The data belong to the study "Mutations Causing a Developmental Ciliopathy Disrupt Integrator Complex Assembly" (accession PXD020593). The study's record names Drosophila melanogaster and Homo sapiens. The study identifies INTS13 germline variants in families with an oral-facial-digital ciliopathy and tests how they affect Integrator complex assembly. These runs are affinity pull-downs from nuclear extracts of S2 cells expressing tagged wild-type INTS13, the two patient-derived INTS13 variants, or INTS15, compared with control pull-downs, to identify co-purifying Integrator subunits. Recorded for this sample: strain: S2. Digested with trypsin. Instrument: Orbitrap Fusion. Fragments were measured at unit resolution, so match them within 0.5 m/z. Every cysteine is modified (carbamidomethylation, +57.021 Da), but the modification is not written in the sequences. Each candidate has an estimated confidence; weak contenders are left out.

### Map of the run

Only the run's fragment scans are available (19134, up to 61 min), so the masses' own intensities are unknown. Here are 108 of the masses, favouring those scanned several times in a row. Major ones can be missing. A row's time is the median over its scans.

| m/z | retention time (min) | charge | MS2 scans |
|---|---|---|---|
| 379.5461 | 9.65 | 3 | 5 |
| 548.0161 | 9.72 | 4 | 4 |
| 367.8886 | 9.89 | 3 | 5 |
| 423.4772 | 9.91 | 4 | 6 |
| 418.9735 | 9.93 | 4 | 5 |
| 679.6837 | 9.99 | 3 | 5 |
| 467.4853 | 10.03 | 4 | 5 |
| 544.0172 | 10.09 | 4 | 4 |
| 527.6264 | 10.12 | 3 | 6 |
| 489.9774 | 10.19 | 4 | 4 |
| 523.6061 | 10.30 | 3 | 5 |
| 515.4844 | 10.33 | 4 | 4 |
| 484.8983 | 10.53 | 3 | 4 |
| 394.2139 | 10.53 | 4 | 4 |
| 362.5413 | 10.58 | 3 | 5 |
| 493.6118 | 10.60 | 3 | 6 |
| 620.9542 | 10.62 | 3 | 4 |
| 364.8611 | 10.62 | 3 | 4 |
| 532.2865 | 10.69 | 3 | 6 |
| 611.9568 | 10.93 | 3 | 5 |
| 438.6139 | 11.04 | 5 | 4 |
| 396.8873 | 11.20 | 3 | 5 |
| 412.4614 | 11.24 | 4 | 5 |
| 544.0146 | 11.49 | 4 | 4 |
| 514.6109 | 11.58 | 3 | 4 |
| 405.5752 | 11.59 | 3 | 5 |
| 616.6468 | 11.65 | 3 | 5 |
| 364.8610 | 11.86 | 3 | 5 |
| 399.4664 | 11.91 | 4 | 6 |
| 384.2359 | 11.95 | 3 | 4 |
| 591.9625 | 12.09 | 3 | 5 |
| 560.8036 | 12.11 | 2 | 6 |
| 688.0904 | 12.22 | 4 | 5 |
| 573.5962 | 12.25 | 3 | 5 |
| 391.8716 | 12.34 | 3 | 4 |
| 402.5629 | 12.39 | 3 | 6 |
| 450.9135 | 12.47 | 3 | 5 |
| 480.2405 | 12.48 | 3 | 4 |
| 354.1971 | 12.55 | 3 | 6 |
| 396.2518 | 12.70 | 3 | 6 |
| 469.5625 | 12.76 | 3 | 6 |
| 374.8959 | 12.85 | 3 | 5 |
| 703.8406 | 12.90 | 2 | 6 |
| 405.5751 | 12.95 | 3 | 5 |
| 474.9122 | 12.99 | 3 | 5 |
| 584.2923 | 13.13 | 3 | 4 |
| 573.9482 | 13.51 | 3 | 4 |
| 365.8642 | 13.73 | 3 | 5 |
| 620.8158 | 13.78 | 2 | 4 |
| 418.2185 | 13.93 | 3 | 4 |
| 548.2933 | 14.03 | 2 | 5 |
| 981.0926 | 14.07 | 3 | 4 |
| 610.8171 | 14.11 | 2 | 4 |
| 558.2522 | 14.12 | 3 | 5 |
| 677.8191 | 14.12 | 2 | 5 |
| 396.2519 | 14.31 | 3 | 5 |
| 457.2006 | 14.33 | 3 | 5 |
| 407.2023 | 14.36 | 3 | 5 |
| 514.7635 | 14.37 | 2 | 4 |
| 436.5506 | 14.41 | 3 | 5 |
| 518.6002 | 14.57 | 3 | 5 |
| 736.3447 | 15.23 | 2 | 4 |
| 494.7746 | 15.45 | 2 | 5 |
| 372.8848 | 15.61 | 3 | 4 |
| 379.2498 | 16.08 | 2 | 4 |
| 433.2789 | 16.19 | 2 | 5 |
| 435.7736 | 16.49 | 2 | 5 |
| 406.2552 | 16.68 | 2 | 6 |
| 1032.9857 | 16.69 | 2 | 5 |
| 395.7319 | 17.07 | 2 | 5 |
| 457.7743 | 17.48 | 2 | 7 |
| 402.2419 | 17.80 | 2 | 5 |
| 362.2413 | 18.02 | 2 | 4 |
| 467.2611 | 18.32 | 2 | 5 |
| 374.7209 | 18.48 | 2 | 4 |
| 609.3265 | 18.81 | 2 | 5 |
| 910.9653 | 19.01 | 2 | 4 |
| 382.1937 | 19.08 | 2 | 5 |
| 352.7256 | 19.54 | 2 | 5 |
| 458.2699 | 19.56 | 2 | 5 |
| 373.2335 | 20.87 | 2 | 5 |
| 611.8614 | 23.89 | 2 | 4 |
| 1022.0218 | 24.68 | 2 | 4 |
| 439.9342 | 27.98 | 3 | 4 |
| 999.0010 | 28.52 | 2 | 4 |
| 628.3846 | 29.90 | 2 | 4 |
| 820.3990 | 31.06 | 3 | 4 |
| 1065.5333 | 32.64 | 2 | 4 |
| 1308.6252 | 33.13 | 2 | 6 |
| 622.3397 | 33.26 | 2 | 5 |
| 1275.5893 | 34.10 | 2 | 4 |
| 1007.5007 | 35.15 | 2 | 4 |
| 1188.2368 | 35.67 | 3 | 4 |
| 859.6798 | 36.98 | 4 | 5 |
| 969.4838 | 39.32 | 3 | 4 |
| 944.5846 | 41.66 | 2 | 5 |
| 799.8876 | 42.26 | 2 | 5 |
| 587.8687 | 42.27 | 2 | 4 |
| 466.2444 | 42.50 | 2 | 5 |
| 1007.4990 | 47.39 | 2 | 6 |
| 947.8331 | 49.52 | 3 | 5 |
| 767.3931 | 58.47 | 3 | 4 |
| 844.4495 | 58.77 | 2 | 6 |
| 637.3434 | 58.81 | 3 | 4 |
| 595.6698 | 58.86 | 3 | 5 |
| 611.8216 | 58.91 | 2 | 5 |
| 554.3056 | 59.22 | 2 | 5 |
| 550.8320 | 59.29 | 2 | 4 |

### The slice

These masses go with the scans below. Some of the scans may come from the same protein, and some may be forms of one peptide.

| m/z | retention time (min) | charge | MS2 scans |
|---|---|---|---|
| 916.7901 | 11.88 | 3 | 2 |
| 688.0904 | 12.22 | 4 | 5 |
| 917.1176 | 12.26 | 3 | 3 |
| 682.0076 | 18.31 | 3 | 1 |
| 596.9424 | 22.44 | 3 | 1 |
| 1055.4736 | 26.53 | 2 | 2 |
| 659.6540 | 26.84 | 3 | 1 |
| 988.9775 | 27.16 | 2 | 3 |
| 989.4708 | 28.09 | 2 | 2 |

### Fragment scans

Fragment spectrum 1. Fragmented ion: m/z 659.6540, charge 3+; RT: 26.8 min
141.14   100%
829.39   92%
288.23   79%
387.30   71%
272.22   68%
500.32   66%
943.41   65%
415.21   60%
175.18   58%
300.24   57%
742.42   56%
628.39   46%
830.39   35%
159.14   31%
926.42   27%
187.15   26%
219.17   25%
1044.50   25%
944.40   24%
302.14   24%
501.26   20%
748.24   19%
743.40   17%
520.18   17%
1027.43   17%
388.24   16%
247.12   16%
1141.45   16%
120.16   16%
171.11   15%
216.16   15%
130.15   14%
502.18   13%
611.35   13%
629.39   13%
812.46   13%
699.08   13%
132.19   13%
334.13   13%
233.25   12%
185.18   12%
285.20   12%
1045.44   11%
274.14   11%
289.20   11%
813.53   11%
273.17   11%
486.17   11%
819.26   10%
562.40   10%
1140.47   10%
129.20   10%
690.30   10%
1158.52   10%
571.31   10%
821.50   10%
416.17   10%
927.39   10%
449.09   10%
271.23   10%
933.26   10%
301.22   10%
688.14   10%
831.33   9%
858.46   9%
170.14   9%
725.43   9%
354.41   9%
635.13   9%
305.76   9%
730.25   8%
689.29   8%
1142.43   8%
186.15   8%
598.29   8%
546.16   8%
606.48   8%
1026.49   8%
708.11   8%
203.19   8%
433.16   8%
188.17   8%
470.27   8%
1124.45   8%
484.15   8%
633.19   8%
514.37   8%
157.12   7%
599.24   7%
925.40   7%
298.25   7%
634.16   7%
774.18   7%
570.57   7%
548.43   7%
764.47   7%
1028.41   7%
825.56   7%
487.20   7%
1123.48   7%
Candidates:
* IWDMSDANTNSNQLVLR	0.99
Annotation:
  157.12 y1-H2O
  159.14 imm. W
  175.18 y1
  272.22 a2
  288.23 y2
  300.24 b2
  387.30 y3
  388.24 y3 isotope
  415.21 b3
  416.17 b3 isotope
  500.32 y4
  501.26 y4 isotope
  546.16 b4
  606.48 y11-H2O++
  611.35 y5-NH3
  628.39 y5
  629.39 y5 isotope
  633.19 b5
  725.43 y6-NH3
  730.25 b6-H2O or b13-H2O++
  742.42 y6
  743.40 y6 isotope
  748.24 b6
  812.46 y7-NH3
  819.26 b7
  829.39 y7
  830.39 y7 isotope
  925.40 y8-H2O
  933.26 b8
  943.41 y8
  944.40 y8 isotope
  1026.49 y9-H2O
  1044.50 y9
  1045.44 y9 isotope
  1158.52 y10

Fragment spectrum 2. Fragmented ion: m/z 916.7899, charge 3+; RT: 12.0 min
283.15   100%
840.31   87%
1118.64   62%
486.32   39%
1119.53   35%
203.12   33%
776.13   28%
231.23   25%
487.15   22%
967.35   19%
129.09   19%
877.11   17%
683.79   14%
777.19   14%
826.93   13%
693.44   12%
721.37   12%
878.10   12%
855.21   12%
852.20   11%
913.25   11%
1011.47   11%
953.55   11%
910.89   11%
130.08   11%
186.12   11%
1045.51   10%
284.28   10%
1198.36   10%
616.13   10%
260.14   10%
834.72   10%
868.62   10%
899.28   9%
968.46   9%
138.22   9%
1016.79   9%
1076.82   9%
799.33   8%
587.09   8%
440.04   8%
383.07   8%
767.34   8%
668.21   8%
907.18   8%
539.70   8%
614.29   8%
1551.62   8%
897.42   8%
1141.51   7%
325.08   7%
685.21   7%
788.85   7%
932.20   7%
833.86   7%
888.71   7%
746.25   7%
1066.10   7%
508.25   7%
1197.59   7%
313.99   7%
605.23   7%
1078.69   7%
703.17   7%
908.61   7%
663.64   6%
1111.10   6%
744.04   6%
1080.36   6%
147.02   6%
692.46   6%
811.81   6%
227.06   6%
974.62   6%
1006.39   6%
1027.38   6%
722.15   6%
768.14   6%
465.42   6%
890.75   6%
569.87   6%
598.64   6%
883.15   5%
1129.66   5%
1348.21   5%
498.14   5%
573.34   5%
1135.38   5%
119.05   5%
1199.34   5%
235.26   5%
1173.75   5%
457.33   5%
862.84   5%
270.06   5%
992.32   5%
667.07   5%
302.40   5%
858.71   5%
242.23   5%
Candidates:
* TEPGKPGAVDSSAPAGGNQNNNAKPEIK	0.99
Annotation:
  129.09 y1-H2O
  147.02 y1
  203.12 a2
  231.23 b2
  242.23 y2-H2O
  260.14 y2
  457.33 y8++
  486.32 y4
  614.29 y5
  683.79 b15++
  692.46 y13++
  721.37 b8-NH3
  799.33 y7
  840.31 y26+++
  855.21 y17++
  899.28 y18++
  910.89 parent-H2O+++
  1011.47 a11
  1118.64 y23++
  1197.59 b13

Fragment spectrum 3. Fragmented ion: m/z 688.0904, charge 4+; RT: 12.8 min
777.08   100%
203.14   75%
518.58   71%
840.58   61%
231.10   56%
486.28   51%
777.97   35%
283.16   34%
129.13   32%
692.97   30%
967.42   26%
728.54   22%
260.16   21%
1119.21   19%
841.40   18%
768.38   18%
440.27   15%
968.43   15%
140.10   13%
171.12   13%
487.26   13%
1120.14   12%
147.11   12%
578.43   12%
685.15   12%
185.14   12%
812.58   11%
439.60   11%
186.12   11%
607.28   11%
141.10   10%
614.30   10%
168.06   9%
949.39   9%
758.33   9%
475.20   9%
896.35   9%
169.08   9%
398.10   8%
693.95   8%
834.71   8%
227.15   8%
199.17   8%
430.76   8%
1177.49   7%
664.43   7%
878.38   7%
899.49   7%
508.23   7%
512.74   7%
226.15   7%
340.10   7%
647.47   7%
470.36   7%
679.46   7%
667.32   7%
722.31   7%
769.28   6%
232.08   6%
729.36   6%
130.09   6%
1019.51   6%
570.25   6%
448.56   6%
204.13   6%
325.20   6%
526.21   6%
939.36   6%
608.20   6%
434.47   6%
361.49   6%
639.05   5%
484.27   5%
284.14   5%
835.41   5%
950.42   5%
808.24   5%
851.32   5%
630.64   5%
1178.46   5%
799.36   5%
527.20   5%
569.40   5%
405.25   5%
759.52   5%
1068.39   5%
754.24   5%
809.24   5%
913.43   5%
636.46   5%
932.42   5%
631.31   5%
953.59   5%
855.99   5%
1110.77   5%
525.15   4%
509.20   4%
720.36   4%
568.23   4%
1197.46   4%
Compared with scan 2, the neutral mass is about 0.98 Da heavier. Recurring here: scan 2's b2, y1, y2, y4, y5, y7, y18++ and y26+++.
Candidates:
* TEPGKPGAVDSSAPAGGN(deam)QNNNAKPEIK	0.60
* TEPGKPGAVDSSAPAGGNQN(deam)NNAKPEIK	0.25
* TEPGKPGAVDSSAPAGGNQ(deam)NNNAKPEIK	0.05
Positional isomers that this scan does not fully resolve.
Annotation for the leading candidate:
  129.13 y1-H2O
  147.11 y1
  203.14 a2
  231.10 b2
  260.16 y2
  486.28 y4
  487.26 y4 isotope
  518.58 y15+++
  578.43 y10++
  614.30 y5
  667.32 b7
  692.97 y13++
  720.36 b8-H2O
  728.54 y14++
  768.38 y15-NH3++ or y15-H2O++
  777.08 y15++
  799.36 y7
  812.58 y16++
  840.58 y26+++
  855.99 y17++
  899.49 y18++
  913.43 y8
  967.42 b21-NH3++ or b21-H2O++
  1119.21 y23++

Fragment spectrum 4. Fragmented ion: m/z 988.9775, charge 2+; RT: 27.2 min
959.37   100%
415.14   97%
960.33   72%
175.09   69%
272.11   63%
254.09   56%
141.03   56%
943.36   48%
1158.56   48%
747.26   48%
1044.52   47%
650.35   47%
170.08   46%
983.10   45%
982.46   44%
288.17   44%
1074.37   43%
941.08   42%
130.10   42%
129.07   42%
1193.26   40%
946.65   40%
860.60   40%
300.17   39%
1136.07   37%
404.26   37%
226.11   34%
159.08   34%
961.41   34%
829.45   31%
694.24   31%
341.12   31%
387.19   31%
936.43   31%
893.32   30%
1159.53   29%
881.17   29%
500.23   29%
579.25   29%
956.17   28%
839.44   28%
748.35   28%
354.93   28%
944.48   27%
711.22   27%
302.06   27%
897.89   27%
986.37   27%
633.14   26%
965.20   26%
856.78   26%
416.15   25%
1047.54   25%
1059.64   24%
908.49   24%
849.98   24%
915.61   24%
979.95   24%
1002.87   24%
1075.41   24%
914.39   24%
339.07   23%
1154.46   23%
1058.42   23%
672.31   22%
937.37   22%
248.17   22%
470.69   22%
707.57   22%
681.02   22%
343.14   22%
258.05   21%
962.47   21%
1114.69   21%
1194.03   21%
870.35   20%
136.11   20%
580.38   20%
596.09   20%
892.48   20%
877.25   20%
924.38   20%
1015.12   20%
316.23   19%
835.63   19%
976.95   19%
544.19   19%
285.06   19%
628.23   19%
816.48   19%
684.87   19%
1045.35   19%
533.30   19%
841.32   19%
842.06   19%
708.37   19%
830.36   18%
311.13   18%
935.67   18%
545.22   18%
Same neutral mass as scan 1, in a different charge state and at about the same time. Shared peaks include scan 1's y1, y2, y4, y5, y7, y8, y9 and y10.
Candidates:
* IWDMSDANTNSNQLVLR	0.99
Annotation:
  159.08 imm. W
  175.09 y1
  272.11 a2
  288.17 y2
  300.17 b2
  387.19 y3 or a3
  415.14 b3
  416.15 b3 isotope
  500.23 y4
  628.23 y5
  633.14 b5
  829.45 y7
  830.36 y7 isotope
  839.44 y15++
  943.36 y8
  944.48 y8 isotope
  979.95 parent-H2O++
  1044.52 y9
  1045.35 y9 isotope
  1158.56 y10
  1159.53 y10 isotope

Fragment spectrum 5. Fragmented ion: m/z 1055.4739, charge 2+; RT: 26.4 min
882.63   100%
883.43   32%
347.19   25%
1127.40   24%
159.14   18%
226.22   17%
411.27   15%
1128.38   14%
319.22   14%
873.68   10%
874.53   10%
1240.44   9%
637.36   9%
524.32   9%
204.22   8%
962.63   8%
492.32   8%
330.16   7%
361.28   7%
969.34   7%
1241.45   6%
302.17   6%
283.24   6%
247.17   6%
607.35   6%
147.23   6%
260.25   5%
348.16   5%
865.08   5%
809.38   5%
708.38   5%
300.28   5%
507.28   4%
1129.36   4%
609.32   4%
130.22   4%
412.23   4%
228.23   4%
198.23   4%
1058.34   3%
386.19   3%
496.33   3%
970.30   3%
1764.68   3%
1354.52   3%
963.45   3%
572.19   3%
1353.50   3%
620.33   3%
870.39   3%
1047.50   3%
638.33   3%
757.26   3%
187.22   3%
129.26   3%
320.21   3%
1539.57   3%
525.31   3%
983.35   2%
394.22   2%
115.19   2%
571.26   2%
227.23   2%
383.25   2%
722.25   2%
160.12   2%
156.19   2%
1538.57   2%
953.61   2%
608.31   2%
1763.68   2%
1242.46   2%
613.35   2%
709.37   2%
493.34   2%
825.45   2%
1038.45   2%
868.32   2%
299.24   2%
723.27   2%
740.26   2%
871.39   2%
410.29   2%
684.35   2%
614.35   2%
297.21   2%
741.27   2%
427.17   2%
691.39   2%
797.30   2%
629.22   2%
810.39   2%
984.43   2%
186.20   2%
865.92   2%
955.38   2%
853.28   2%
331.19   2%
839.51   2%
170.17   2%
Candidates:
* WCPQGQLLASCSDDMTLK	0.99
Annotation:
  147.23 y1
  260.25 y2
  319.22 a2
  330.16 b2-NH3
  347.19 b2
  361.28 y3
  492.32 y4
  493.34 y4 isotope
  572.19 b4
  607.35 y5
  608.31 y5 isotope
  722.25 y6
  740.26 b6-NH3
  757.26 b6
  809.38 y7
  810.39 y7 isotope
  870.39 b7
  871.39 b7 isotope
  873.68 y16-H2O++
  882.63 y16++
  962.63 y17++
  969.34 y8
  970.30 y8 isotope
  1038.45 y9-H2O
  1127.40 y10
  1128.38 y10 isotope
  1240.44 y11
  1241.45 y11 isotope

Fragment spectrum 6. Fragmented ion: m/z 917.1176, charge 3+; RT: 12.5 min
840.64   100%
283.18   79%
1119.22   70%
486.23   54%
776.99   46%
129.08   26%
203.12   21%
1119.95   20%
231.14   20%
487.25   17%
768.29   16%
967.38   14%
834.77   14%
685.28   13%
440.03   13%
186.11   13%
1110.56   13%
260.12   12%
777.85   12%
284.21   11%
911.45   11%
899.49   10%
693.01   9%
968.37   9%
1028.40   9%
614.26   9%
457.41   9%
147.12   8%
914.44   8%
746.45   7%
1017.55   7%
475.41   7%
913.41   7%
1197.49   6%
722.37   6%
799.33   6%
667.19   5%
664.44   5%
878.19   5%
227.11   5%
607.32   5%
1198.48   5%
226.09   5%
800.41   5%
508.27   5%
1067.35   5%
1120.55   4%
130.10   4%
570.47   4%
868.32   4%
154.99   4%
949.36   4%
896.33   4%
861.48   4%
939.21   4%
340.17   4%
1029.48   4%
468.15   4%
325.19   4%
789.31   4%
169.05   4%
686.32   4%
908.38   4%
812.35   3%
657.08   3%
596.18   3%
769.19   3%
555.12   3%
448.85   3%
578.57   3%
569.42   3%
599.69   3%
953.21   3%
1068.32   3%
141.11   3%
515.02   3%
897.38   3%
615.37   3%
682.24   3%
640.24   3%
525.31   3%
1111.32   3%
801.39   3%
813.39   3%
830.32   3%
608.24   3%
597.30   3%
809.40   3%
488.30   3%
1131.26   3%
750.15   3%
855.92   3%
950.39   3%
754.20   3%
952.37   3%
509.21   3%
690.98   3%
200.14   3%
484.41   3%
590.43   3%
Candidates:
* TEPGKPGAVDSSAPAGGNQNNN(deam)AKPEIK	0.50
* TEPGKPGAVDSSAPAGGNQN(deam)NNAKPEIK	0.30
* TEPGKPGAVDSSAPAGGNQNN(deam)NAKPEIK	0.20
Positional isomers that this scan does not fully resolve.
Annotation for the leading candidate:
  129.08 y1-H2O
  147.12 y1
  203.12 a2
  231.14 b2
  260.12 y2
  486.23 y4
  487.25 y4 isotope
  614.26 y5
  615.37 y5 isotope
  667.19 b7
  685.28 y6
  686.32 y6 isotope
  693.01 y13++
  768.29 y15-NH3++ or y15-H2O++
  776.99 y15++
  812.35 y16++
  840.64 y26+++
  855.92 y17++
  899.49 y18++
  911.45 parent-H2O+++
  914.44 y8
  952.37 b10
  1028.40 y9
  1029.48 y9 isotope
  1119.22 y23++
  1197.49 b13
  1198.48 b13 isotope

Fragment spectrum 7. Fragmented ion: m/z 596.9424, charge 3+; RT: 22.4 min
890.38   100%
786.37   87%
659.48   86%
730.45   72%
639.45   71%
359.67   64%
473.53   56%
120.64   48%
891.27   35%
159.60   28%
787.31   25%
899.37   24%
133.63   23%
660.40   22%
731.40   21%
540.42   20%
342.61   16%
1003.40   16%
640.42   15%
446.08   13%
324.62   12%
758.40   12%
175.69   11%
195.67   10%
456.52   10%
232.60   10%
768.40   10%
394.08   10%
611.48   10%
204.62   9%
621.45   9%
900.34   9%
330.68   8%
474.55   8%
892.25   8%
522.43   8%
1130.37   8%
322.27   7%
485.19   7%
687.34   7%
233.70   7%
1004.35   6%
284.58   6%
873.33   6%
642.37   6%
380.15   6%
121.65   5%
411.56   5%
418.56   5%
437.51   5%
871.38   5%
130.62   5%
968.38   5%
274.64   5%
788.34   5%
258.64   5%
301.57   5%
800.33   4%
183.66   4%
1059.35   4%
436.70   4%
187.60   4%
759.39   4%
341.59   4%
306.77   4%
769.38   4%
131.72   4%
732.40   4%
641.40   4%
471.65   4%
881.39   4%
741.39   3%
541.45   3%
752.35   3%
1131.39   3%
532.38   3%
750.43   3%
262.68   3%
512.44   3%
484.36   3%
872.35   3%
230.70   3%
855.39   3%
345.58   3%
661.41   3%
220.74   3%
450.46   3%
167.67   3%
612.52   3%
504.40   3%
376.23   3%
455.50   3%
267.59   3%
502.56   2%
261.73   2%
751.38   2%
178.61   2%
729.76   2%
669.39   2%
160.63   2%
Candidates:
* GHESEVFICAWNPSR	0.99
Annotation:
  359.67 y3
  394.08 b7++
  446.08 y7++
  450.46 b8++
  473.53 y4
  474.55 y4 isotope
  502.56 y8++
  540.42 b5
  541.45 b5 isotope
  611.48 a6
  621.45 b6-H2O
  639.45 b6
  640.42 b6 isotope
  659.48 y5
  660.40 y5 isotope
  730.45 y6
  731.40 y6 isotope
  768.40 b7-H2O
  769.38 b7-H2O isotope
  786.37 b7
  787.31 b7 isotope
  890.38 y7
  891.27 y7 isotope
  899.37 b8
  900.34 b8 isotope
  1003.40 y8
  1004.35 y8 isotope

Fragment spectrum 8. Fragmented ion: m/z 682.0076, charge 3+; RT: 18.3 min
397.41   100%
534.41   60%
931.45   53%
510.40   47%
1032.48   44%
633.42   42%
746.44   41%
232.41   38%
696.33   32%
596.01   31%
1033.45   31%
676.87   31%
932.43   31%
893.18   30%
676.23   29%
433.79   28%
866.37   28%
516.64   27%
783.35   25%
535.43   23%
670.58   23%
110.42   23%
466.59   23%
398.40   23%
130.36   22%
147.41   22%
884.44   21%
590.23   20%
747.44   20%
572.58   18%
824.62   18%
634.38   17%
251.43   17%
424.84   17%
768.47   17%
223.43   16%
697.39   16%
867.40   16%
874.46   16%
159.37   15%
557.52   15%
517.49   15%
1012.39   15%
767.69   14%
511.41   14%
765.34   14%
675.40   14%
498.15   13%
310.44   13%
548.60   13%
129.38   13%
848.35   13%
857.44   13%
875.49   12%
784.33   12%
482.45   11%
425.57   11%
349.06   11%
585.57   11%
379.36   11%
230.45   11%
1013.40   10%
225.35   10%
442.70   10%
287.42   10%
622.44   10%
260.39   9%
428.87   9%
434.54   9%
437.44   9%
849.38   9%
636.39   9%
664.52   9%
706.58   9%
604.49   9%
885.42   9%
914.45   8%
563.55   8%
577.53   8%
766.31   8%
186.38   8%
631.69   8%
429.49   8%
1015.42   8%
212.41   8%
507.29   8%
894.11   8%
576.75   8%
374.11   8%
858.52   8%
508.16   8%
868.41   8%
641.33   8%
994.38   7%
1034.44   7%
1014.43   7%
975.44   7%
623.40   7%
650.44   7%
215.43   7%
Candidates:
* CVHIWSTQTGQLVHSYK	0.99
Annotation:
  397.41 y3 or b3
  466.59 y8++
  510.40 b4
  511.41 b4 isotope
  534.41 y4
  535.43 y4 isotope
  557.52 b9++
  576.75 b10-H2O++
  596.01 y15+++
  631.69 y11++
  633.42 y5
  634.38 y5 isotope
  676.23 parent-H2O+++
  696.33 b5
  697.39 b5 isotope
  706.58 b12++
  746.44 y6
  747.44 y6 isotope
  783.35 b6
  784.33 b6 isotope
  824.62 b14++ or y14++
  874.46 y7
  884.44 b7
  885.42 b7 isotope
  893.18 y15++
  931.45 y8
  932.43 y8 isotope
  994.38 b8-H2O
  1012.39 b8
  1013.40 b8 isotope
  1032.48 y9
  1033.45 y9 isotope

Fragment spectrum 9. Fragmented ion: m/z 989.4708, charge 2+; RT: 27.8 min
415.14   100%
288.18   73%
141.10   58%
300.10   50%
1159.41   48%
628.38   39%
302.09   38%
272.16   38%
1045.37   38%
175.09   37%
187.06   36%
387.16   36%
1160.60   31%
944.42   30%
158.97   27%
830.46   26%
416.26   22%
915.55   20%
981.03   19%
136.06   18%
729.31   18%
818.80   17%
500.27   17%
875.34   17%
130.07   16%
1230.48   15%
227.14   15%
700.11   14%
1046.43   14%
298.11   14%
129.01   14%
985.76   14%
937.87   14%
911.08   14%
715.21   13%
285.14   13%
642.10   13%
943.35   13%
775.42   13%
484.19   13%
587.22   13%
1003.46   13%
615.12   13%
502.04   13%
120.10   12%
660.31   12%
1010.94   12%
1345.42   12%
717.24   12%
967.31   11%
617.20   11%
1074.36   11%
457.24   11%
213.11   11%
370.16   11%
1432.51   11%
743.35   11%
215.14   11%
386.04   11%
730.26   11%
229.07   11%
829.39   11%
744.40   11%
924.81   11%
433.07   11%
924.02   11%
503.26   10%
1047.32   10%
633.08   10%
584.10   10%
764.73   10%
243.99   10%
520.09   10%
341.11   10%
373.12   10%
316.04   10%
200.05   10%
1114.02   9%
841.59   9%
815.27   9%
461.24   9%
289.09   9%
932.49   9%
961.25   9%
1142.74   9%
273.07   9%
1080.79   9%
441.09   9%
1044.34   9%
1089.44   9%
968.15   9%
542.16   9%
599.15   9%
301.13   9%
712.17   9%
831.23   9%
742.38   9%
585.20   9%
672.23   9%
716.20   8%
Against scan 4, this peptide measures about 0.99 Da heavier. The peaks in common include that scan's b2, b3, b5, y1, y2, y4 and y5.
Candidates:
* IWDMSDANTNSN(deam)QLVLR	0.85
* IWDMSDANTN(deam)SNQLVLR	0.05
Positional isomers that this scan does not fully resolve.
Annotation for the leading candidate:
  158.97 imm. W
  175.09 y1
  272.16 a2
  288.18 y2
  300.10 b2
  370.16 y3-NH3
  387.16 y3 or a3
  415.14 b3
  416.26 b3 isotope
  500.27 y4
  615.12 b5-H2O
  628.38 y5
  633.08 b5
  743.35 y6
  830.46 y7
  944.42 y8
  1045.37 y9
  1046.43 y9 isotope
  1159.41 y10
  1160.60 y10 isotope
  1230.48 y11
  1432.51 y13

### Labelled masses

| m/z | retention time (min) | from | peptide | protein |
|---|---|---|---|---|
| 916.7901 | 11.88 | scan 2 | TEPGKPGAVDSSAPAGGNQNNNAKPEIK | ebi |
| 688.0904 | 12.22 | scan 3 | TEPGKPGAVDSSAPAGGN(deam)QNNNAKPEIK (site uncertain) | ebi |
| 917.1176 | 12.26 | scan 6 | TEPGKPGAVDSSAPAGGNQNNN(deam)AKPEIK (site uncertain) | ebi |
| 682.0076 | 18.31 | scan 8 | CVHIWSTQTGQLVHSYK | ebi |
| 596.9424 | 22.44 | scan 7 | GHESEVFICAWNPSR | ebi |
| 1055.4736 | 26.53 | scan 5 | WCPQGQLLASCSDDMTLK | ebi |
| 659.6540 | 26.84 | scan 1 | IWDMSDANTNSNQLVLR | ebi |
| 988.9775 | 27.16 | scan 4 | IWDMSDANTNSNQLVLR | ebi |
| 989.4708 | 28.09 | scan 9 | IWDMSDANTNSN(deam)QLVLR (site uncertain) | ebi |

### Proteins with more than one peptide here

- Scans 1, 2, 3, 4, 5, 6, 7, 8 and 9: 5 peptides of F-box-like/WD repeat-containing protein ebi (ebi, Q95RJ9). These scans cover residues 98-125, 353-367, 381-397, 542-559 and 650-666 of its 700 residues.